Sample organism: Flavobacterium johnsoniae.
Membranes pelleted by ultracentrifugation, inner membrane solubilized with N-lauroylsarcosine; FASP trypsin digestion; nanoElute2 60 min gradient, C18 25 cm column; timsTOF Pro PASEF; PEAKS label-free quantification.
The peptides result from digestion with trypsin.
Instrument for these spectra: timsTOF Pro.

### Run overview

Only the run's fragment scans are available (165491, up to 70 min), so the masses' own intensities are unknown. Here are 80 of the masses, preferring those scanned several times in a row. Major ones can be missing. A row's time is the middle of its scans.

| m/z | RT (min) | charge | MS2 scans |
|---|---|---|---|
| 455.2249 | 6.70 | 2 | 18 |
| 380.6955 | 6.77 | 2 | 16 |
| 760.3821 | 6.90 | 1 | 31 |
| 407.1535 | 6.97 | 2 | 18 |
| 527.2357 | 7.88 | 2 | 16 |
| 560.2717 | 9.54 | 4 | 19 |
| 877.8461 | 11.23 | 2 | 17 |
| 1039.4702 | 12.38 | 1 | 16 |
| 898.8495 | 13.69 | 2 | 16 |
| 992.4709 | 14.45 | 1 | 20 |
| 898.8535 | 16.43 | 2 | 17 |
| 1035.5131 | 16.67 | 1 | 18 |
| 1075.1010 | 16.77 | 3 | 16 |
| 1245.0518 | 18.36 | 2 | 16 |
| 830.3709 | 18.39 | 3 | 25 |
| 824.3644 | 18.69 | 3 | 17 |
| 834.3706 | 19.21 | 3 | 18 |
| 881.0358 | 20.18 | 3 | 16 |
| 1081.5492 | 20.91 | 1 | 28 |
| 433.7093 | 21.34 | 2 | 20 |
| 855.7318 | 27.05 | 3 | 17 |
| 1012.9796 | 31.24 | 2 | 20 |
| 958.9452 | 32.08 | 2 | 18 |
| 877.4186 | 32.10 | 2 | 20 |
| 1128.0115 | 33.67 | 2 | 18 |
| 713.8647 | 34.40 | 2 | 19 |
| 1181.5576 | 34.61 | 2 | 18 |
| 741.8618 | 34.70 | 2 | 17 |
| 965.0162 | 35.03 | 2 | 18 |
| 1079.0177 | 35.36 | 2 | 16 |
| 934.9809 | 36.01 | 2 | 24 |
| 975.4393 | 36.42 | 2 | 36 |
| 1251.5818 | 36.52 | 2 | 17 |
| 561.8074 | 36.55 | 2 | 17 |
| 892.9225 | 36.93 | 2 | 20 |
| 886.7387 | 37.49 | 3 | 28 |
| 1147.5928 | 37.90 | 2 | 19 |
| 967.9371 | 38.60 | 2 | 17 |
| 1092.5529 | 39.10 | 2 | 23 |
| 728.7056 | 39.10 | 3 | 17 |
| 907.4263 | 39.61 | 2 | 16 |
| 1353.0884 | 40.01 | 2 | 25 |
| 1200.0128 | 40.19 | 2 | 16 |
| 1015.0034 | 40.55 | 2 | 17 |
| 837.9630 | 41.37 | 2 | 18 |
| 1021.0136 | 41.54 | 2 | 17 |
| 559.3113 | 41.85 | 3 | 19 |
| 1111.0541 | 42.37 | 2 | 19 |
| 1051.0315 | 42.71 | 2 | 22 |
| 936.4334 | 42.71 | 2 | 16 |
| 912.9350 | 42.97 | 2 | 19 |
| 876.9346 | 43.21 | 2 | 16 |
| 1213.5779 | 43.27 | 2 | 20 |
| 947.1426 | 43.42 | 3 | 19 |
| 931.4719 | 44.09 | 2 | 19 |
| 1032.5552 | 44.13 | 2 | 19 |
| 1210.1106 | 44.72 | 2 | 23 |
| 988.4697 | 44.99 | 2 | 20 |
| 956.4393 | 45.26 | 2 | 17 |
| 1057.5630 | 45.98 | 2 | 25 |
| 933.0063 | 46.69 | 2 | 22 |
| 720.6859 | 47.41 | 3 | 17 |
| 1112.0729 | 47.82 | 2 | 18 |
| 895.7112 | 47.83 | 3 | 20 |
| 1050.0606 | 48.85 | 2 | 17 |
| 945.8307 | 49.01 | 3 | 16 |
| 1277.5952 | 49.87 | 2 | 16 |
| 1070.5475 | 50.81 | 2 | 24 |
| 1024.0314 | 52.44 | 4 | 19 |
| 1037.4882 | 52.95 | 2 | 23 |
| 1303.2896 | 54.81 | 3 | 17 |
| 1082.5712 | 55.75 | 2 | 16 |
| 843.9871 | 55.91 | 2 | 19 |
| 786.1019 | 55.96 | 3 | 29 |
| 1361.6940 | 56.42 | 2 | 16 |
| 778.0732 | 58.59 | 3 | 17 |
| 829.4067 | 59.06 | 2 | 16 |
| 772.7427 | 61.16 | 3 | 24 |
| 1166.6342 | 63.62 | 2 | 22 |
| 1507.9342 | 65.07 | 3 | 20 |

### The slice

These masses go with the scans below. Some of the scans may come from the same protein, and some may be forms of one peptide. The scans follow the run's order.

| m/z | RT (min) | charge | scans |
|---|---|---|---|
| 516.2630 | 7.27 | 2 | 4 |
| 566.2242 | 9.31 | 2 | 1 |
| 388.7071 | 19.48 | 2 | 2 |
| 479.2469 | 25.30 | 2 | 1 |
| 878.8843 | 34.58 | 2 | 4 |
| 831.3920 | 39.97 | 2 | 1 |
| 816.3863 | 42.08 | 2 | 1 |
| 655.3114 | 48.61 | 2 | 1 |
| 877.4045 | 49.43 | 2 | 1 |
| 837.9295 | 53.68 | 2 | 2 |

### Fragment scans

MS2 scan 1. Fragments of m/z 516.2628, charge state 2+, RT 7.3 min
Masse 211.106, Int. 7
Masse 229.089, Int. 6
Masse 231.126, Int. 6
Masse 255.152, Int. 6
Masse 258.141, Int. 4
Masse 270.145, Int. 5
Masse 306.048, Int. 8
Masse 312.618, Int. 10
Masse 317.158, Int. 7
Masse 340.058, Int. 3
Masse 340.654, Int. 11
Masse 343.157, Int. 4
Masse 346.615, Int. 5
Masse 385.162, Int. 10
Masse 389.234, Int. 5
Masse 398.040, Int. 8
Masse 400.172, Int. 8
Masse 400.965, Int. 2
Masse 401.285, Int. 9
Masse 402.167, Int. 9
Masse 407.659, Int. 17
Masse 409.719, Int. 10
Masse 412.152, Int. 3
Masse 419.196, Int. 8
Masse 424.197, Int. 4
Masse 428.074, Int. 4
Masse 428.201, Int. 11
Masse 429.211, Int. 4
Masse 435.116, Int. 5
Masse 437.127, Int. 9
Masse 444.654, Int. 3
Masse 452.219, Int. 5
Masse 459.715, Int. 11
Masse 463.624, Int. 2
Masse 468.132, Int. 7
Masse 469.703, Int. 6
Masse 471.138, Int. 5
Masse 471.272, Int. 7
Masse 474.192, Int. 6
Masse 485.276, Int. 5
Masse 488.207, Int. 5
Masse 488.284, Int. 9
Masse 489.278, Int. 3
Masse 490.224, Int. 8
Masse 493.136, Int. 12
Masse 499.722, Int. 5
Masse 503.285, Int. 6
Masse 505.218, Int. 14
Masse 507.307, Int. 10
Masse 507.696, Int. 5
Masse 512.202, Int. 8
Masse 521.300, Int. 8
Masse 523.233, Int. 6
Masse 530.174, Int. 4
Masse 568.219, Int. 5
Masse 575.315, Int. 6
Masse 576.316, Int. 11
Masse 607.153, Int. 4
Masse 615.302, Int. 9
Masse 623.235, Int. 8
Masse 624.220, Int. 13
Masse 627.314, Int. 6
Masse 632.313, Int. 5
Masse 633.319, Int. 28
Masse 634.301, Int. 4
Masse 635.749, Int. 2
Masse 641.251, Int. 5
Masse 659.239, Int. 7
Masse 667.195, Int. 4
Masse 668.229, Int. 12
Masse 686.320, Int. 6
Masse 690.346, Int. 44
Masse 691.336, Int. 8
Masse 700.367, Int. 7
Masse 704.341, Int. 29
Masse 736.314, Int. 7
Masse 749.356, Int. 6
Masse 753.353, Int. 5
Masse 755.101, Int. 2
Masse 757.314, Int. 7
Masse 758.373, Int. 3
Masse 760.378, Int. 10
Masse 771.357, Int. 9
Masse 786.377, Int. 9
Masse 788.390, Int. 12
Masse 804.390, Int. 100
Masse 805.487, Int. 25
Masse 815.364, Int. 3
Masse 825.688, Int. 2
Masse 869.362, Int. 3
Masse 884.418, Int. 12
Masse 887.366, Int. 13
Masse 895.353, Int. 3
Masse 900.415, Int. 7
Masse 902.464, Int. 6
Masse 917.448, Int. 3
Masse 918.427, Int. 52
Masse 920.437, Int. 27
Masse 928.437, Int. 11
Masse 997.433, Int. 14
First choice: none found

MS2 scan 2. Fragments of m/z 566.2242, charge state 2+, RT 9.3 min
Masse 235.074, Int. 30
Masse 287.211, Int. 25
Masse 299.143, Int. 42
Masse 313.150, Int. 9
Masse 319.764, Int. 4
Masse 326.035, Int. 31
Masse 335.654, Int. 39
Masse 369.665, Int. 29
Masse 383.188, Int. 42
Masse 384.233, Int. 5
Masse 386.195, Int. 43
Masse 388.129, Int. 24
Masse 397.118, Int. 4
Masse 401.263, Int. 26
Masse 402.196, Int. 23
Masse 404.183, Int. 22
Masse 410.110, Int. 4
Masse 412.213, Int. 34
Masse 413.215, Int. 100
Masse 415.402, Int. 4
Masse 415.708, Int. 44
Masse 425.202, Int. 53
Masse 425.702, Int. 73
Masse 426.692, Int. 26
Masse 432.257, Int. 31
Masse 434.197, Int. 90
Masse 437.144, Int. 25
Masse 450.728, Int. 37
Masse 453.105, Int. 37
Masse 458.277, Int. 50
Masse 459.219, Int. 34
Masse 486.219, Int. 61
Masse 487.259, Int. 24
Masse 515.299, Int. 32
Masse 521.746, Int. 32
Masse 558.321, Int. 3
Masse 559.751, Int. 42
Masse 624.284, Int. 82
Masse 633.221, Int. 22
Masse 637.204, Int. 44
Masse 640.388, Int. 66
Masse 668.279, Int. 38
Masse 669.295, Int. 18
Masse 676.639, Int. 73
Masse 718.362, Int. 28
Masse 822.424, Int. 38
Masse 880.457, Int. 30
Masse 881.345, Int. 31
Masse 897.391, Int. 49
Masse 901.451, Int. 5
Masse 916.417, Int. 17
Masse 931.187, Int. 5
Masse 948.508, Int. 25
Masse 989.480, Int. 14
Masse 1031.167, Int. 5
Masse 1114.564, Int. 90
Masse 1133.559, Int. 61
First choice: no reliable match

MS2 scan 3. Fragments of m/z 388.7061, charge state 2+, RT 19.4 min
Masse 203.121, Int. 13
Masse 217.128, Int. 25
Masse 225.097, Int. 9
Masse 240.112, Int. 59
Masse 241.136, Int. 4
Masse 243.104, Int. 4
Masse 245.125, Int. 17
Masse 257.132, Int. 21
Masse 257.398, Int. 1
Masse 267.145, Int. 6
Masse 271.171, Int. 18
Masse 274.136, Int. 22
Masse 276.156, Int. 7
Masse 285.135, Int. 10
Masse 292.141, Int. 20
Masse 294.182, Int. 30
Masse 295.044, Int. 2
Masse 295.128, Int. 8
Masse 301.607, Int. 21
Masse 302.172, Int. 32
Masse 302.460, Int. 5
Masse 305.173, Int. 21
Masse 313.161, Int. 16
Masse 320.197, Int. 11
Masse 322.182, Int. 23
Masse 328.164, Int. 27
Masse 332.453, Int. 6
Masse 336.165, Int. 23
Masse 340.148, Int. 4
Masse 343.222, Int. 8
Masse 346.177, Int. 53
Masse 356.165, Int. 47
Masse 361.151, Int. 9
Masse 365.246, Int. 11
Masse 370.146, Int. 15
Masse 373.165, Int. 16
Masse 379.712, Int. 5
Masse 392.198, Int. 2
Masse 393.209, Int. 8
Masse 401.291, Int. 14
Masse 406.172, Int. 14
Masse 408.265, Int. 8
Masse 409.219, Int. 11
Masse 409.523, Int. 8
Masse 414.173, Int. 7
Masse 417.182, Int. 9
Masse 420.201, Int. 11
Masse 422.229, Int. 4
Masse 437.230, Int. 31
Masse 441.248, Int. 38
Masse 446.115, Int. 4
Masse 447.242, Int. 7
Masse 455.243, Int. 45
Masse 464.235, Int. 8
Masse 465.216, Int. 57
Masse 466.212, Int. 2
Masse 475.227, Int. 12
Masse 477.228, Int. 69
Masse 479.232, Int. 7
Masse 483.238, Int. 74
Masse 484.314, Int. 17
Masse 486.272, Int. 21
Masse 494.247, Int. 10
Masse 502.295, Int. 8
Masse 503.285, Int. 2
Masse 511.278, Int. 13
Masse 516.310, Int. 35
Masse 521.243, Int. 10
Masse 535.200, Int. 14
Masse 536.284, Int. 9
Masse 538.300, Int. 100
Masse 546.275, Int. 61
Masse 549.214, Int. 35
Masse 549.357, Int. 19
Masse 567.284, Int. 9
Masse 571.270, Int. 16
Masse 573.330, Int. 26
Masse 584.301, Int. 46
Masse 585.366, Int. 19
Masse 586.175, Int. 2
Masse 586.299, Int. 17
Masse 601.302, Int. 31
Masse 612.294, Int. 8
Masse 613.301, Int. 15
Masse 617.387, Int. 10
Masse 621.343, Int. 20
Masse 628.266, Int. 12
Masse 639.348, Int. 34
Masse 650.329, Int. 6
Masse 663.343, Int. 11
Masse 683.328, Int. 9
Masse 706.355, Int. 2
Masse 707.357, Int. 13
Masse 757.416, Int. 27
First choice: unidentified

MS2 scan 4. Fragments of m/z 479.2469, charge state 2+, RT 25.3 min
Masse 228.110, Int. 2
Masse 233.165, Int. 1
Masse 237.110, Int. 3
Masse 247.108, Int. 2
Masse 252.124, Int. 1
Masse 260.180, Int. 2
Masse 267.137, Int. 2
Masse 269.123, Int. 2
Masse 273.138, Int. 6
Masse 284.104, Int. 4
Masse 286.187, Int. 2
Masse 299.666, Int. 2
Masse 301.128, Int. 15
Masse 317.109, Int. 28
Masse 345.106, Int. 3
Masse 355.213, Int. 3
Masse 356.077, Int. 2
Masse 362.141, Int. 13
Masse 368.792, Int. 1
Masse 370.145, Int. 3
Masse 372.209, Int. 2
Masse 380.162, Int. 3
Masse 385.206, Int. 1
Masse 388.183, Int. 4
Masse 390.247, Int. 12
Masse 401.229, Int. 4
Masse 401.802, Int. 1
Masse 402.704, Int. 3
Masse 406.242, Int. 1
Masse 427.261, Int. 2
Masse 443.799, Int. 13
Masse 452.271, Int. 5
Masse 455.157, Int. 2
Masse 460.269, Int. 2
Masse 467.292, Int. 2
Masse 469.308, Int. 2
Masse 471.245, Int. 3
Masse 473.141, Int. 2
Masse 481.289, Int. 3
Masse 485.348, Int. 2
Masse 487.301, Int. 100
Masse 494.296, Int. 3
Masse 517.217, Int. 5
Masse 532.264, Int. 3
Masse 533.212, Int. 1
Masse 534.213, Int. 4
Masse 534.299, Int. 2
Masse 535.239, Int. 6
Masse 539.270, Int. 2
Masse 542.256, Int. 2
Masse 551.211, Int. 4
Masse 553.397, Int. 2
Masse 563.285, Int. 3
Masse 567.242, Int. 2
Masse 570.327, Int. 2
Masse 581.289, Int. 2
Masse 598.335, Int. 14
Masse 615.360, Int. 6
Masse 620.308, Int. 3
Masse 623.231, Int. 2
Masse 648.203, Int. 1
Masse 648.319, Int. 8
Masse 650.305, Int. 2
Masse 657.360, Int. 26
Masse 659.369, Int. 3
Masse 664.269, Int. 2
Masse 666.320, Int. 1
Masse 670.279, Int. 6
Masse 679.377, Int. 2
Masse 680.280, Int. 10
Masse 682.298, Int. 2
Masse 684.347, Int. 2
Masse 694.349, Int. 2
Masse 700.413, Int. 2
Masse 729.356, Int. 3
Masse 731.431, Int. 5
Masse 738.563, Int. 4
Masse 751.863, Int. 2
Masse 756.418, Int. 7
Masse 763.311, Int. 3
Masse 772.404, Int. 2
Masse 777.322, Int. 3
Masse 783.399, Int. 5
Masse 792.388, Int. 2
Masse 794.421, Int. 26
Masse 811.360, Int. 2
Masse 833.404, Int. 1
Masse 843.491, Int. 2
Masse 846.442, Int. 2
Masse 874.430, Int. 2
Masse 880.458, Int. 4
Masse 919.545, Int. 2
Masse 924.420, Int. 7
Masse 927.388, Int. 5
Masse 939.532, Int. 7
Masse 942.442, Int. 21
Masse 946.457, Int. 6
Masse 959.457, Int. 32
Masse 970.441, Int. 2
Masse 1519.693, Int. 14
First choice: YHYSFLK, probability 40%
Protein: GDP-Fuc: alpha-L-fucosyltransferase-like protein Glycosyltransferase family 11 (Fjoh_0313, A5FN64), if the peptide is right
Ions assigned: {"494.296": "y4", "657.360": "y5", "794.421": "y6", "301.128": "b2", "533.212": "b4-H2O", "680.280": "b5-H2O", "273.138": "a2"}

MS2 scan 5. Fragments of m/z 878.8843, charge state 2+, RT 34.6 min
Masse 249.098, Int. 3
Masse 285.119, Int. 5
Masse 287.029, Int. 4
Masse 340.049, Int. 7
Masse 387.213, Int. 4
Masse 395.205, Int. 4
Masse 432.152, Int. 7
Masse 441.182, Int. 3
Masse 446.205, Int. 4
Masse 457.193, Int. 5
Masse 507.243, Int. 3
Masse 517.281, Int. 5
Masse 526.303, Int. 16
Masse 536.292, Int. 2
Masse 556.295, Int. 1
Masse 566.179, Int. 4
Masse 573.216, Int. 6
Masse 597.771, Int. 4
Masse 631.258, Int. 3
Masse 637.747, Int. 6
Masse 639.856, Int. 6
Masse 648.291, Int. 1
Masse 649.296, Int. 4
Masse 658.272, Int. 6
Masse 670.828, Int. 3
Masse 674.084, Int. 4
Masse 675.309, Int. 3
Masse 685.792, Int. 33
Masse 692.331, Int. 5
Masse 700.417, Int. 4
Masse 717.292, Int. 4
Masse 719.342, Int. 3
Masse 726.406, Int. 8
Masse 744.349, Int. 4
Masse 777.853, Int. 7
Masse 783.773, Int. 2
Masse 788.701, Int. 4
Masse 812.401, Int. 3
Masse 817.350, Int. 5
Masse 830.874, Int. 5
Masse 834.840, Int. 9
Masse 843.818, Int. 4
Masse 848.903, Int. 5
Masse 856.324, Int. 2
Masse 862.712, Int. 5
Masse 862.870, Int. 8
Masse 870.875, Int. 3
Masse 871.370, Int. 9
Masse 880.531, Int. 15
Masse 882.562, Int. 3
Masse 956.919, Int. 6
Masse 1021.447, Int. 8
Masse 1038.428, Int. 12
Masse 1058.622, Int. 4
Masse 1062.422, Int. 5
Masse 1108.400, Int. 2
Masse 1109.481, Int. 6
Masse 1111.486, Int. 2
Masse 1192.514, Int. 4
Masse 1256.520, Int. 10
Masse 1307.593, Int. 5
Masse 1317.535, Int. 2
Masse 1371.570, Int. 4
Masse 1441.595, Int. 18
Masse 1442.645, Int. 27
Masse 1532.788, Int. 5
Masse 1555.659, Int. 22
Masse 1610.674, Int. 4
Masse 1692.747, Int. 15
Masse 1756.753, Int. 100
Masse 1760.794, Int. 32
First choice: no peptide assigned

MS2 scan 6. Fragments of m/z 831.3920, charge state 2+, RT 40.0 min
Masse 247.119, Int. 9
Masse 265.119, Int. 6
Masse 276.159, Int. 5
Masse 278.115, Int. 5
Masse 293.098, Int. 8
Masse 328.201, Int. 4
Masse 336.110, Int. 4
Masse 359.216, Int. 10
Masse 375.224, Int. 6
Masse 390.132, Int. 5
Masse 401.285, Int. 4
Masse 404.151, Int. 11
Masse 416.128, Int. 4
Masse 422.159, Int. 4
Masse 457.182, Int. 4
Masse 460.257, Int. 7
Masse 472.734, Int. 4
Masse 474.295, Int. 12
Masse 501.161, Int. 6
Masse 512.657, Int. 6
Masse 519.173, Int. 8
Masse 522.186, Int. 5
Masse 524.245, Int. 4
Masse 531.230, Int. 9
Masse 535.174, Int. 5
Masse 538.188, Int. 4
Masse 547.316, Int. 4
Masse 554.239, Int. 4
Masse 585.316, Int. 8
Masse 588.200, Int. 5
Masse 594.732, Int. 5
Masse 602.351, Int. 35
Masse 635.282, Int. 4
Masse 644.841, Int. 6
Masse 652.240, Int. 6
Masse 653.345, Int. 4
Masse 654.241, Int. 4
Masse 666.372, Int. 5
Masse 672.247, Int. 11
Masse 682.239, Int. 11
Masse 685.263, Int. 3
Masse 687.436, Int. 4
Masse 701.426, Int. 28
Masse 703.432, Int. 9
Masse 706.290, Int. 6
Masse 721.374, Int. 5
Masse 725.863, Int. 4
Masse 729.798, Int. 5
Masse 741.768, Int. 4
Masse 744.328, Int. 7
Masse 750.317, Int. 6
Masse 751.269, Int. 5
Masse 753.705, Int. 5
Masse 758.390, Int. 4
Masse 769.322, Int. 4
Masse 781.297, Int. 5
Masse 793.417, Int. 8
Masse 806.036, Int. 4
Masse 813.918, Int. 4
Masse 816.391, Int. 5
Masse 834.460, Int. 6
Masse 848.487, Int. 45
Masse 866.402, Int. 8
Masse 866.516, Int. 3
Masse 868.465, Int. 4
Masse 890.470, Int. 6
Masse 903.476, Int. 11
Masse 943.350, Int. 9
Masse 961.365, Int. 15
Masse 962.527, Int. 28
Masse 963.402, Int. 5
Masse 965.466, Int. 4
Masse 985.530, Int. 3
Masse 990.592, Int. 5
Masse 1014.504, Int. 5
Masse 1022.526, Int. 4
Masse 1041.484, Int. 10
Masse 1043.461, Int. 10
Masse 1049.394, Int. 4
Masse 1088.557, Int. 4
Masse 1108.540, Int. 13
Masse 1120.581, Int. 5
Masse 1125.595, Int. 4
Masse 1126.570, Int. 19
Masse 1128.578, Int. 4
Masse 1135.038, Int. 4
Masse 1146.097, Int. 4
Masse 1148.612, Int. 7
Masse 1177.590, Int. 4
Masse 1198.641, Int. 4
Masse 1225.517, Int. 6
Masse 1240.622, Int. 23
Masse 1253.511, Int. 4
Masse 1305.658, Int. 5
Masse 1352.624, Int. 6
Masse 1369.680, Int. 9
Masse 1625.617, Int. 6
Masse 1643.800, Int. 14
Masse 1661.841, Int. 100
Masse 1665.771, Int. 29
First choice: EYEDYNFVQVVEK, probability 99%
Protein: GDP-Fuc: alpha-L-fucosyltransferase-like protein Glycosyltransferase family 11 (Fjoh_0313, A5FN64)
Ions assigned: {"276.159": "y2", "375.224": "y3", "474.295": "y4", "602.351": "y5", "701.426": "y6", "848.487": "y7", "962.527": "y8", "1125.595": "y9", "1240.622": "y10", "1369.680": "y11", "422.159": "b3", "961.365": "b7", "585.316": "y5-NH3", "1352.624": "y11-NH3", "404.151": "b3-H2O", "519.173": "b4-H2O", "682.239": "b5-H2O", "943.350": "b7-H2O", "265.119": "a2", "522.186": "int. EDYN"}

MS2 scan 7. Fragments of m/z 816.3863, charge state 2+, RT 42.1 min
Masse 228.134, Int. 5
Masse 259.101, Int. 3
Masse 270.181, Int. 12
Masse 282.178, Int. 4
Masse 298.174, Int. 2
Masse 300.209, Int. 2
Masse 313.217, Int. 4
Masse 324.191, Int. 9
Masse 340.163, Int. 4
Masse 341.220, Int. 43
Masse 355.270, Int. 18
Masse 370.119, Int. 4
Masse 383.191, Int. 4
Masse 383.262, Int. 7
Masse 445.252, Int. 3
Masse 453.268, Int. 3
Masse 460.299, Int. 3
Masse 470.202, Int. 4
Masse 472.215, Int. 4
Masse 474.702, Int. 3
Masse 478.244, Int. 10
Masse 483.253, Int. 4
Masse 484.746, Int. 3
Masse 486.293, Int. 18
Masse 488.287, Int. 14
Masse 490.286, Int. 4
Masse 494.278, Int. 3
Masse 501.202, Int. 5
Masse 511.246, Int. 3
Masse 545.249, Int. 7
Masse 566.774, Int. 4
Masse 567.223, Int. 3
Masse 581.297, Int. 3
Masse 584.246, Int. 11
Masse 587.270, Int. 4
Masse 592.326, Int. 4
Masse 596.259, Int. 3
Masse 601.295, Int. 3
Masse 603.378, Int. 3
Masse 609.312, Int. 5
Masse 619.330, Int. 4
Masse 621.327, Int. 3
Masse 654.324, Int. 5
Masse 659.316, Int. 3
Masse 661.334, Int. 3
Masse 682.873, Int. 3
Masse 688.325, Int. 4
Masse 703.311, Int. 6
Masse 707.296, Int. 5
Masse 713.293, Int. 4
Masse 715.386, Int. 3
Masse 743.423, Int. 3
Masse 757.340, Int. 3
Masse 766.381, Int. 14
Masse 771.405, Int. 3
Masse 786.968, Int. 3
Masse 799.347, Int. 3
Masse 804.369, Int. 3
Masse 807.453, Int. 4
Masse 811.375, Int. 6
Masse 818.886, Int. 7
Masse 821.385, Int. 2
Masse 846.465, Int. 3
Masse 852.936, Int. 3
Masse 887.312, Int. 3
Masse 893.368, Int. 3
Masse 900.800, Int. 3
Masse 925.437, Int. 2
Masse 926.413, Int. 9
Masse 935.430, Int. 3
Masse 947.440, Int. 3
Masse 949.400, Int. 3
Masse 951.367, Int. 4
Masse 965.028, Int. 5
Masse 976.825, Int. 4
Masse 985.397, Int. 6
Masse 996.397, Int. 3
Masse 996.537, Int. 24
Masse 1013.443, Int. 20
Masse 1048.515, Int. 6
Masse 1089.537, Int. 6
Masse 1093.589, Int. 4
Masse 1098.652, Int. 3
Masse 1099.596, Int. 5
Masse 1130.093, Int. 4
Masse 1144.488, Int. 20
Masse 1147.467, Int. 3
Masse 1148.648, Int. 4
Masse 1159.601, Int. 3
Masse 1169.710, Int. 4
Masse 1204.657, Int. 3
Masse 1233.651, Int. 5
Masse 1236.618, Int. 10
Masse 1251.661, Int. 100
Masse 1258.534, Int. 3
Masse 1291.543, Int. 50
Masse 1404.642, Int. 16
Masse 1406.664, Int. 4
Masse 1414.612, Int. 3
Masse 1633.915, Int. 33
First choice: NLIFMSDNINYC[Carbamidomethyl]K, probability 99%
Protein: GDP-Fuc: alpha-L-fucosyltransferase-like protein Glycosyltransferase family 11 (Fjoh_0313, A5FN64)
Ions assigned: {"470.202": "y3", "584.246": "y4", "811.375": "y6", "926.413": "y7", "1013.443": "y8", "1144.488": "y9", "1291.543": "y10", "1404.642": "y11", "228.134": "b2", "341.220": "b3", "488.287": "b4", "619.330": "b5", "821.385": "b7", "935.430": "b8", "1048.515": "b9", "567.223": "y4-NH3", "996.397": "y8-NH3", "324.191": "b3-NH3", "804.369": "b7-NH3"}

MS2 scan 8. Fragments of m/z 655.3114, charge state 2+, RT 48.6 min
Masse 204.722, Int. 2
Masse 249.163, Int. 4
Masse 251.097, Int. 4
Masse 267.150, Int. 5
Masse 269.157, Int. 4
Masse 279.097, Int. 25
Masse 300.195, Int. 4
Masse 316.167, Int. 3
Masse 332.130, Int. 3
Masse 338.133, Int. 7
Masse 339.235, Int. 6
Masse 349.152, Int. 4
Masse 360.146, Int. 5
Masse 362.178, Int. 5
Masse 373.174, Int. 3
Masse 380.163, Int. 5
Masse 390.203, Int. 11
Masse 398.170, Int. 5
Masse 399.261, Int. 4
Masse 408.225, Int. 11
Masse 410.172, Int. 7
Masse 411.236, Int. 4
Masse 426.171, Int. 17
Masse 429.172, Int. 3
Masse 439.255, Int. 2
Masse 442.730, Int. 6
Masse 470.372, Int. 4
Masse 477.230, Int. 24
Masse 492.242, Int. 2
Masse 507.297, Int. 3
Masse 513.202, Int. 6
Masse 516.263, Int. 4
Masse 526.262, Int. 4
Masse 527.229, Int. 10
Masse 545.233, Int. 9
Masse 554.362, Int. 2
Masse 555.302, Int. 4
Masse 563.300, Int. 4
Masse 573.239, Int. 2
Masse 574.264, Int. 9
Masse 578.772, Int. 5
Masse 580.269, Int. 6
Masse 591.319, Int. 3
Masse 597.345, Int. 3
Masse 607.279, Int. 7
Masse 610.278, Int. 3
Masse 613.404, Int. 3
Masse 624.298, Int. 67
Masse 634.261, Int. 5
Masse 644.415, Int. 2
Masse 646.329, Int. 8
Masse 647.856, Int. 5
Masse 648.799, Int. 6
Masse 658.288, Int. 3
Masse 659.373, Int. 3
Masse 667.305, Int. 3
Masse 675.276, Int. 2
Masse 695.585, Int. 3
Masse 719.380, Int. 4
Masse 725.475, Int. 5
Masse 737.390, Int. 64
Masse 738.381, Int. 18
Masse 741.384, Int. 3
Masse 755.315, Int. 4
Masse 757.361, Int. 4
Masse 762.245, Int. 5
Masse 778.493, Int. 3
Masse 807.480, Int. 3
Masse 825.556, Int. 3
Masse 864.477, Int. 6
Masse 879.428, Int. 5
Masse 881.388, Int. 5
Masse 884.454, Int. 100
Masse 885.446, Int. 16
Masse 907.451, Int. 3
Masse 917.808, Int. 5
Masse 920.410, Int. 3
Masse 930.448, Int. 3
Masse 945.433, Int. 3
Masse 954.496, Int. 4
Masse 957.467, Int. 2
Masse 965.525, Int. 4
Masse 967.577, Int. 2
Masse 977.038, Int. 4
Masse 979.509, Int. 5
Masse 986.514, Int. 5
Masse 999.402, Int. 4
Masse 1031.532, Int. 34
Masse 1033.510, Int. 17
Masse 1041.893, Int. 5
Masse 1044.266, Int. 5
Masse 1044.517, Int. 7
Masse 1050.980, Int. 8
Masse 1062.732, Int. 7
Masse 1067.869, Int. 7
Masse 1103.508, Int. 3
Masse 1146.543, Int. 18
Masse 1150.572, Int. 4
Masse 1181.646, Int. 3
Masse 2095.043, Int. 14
First choice: YDFFIFSNEK, probability 99%
Protein: Uncharacterized protein (Fjoh_3728, A5FDH7)
Ions assigned: {"390.203": "y3", "477.230": "y4", "624.298": "y5", "737.390": "y6", "884.454": "y7", "442.730": "y7^2+", "1031.532": "y8", "516.263": "y8^2+", "1146.543": "y9", "279.097": "b2", "426.171": "b3", "573.239": "b4", "920.410": "b7", "373.174": "y3-NH3", "607.279": "y5-NH3", "719.380": "y6-H2O", "398.170": "a3", "349.152": "int. FSN", "410.172": "int. DFF"}

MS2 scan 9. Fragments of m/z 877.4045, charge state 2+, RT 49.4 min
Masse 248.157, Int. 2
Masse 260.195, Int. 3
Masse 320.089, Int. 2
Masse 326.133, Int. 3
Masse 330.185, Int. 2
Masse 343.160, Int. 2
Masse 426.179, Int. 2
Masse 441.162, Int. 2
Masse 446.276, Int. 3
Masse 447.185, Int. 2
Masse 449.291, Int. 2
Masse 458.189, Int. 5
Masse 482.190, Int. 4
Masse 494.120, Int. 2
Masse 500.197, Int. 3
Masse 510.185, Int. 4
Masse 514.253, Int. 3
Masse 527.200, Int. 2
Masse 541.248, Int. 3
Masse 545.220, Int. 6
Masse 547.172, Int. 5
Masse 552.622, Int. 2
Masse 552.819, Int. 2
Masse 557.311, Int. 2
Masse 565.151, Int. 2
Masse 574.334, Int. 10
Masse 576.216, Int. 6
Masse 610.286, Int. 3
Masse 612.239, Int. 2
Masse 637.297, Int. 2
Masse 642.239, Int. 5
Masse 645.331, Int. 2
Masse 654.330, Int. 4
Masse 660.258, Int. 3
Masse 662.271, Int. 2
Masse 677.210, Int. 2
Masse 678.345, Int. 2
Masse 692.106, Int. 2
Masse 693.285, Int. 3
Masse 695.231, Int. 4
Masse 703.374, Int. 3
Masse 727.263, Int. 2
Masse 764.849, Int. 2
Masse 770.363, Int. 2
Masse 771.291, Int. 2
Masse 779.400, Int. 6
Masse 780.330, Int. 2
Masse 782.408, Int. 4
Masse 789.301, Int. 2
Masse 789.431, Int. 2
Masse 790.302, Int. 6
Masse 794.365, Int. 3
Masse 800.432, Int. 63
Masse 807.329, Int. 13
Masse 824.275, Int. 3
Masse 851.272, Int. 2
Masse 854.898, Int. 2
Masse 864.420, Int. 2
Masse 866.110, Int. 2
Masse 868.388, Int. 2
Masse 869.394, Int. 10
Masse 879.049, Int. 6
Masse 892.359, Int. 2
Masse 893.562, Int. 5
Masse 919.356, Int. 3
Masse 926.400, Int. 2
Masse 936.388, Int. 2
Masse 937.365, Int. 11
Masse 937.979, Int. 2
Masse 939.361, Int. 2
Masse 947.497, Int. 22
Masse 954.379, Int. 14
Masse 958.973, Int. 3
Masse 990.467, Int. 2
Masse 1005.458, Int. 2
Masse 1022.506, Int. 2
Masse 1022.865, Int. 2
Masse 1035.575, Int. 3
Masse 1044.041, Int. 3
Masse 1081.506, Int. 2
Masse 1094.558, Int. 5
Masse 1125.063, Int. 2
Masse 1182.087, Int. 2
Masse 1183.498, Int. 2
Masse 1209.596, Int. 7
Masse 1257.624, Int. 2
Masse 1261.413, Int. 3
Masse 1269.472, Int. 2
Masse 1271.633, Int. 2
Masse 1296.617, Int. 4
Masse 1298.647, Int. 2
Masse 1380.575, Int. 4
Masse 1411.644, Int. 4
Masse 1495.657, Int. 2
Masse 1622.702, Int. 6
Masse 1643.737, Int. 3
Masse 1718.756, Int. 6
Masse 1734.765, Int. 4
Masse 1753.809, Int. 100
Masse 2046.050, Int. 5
First choice: LNDDSDFFPEQWIK, probability 99%
Protein: GDP-Fuc: alpha-L-fucosyltransferase-like protein Glycosyltransferase family 11 (Fjoh_0313, A5FN64)
Ions assigned: {"260.195": "y2", "446.276": "y3", "574.334": "y4", "703.374": "y5", "800.432": "y6", "947.497": "y7", "1094.558": "y8", "1209.596": "y9", "1296.617": "y10", "1411.644": "y11", "343.160": "b3", "458.189": "b4", "545.220": "b5", "660.258": "b6", "807.329": "b7", "954.379": "b8", "557.311": "y4-NH3", "782.408": "y6-H2O", "1622.702": "y13-H2O", "326.133": "b3-NH3", "441.162": "b4-NH3", "527.200": "b5-H2O", "642.239": "b6-H2O", "789.301": "b7-H2O", "790.302": "b7-NH3", "936.388": "b8-H2O", "937.365": "b8-NH3", "868.388": "precursor-H2O^2+", "1753.809": "precursor"}

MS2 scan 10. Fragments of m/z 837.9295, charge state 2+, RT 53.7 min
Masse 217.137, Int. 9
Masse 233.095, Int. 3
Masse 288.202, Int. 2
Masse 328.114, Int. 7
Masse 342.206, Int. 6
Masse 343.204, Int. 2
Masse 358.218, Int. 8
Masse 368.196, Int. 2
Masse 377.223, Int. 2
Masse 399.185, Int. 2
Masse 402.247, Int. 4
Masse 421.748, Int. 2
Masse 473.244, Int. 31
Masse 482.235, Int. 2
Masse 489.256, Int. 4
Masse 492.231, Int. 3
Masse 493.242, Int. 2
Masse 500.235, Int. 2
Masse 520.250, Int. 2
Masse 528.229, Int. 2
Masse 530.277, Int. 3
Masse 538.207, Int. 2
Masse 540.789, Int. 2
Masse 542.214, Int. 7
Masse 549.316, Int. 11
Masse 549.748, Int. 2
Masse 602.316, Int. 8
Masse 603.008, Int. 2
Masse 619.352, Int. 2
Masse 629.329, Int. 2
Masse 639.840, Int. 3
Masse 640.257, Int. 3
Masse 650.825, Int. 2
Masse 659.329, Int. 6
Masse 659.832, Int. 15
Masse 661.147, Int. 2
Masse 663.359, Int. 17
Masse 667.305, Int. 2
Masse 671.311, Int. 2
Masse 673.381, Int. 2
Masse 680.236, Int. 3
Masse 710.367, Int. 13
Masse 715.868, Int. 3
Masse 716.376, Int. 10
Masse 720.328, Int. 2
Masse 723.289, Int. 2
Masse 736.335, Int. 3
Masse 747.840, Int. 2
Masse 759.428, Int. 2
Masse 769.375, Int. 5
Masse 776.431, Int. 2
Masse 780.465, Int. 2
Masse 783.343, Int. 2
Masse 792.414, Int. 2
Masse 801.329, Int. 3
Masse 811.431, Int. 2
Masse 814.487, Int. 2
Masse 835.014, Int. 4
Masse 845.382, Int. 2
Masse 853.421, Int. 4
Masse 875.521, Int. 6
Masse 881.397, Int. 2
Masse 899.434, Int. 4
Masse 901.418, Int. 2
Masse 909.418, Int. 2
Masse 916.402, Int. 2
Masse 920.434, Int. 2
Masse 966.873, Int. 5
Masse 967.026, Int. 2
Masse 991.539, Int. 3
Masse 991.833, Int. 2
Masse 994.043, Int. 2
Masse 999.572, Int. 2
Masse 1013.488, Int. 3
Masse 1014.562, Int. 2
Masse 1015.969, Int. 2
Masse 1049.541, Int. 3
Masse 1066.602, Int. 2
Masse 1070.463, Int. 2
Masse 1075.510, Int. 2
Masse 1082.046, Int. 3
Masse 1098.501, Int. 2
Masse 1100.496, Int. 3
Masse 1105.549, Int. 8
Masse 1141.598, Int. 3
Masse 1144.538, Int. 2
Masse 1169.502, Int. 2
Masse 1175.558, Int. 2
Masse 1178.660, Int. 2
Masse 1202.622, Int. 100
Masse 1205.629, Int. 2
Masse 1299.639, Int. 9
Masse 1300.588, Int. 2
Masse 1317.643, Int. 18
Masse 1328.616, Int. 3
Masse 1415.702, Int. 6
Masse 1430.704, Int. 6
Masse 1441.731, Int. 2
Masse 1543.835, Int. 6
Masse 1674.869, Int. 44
First choice: MIIDPDDVINFNLR, probability 99%
Protein: Uncharacterized protein (Fjoh_3728, A5FDH7)
Ions assigned: {"288.202": "y2", "402.247": "y3", "549.316": "y4", "663.359": "y5", "776.431": "y6", "875.521": "y7", "1105.549": "y9", "1202.622": "y10", "1317.643": "y11", "659.329": "y11^2+", "1430.704": "y12", "715.868": "y12^2+", "1543.835": "y13", "358.218": "b3", "473.244": "b4", "899.434": "b8", "759.428": "y6-NH3", "1299.639": "y11-H2O", "650.825": "y11-NH3^2+", "667.305": "b6-H2O", "881.397": "b8-H2O", "217.137": "a2", "328.114": "int. DPD", "342.206": "int. IID"}

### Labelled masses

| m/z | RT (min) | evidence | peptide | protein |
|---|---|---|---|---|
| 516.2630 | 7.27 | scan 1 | unassigned | - |
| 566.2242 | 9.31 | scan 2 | unassigned | - |
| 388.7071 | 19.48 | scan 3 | unassigned | - |
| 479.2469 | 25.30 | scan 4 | YHYSFLK (only a guess) | GDP-Fuc: alpha-L-fucosyltransferase-like protein Glycosyltransferase family 11 (A5FN64), if the peptide is right |
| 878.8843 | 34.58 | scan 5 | unassigned | - |
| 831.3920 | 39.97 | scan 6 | EYEDYNFVQVVEK | GDP-Fuc: alpha-L-fucosyltransferase-like protein Glycosyltransferase family 11 (A5FN64) |
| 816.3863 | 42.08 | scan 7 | NLIFMSDNINYC[Carbamidomethyl]K | GDP-Fuc: alpha-L-fucosyltransferase-like protein Glycosyltransferase family 11 (A5FN64) |
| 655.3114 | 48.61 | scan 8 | YDFFIFSNEK | Uncharacterized protein (A5FDH7) |
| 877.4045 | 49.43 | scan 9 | LNDDSDFFPEQWIK | GDP-Fuc: alpha-L-fucosyltransferase-like protein Glycosyltransferase family 11 (A5FN64) |
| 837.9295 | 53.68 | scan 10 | MIIDPDDVINFNLR | Uncharacterized protein (A5FDH7) |

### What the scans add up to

- Scans 6, 7 and 9: 3 peptides of GDP-Fuc: alpha-L-fucosyltransferase-like protein Glycosyltransferase family 11 (Fjoh_0313, A5FN64). These scans cover residues 54-66, 162-174 and 240-253 of its 301 residues. Scan 4 may belong here too.
- Scans 8 and 10: 2 peptides of Uncharacterized protein (Fjoh_3728, A5FDH7). These scans cover residues 186-195 and 207-220 of its 240 residues.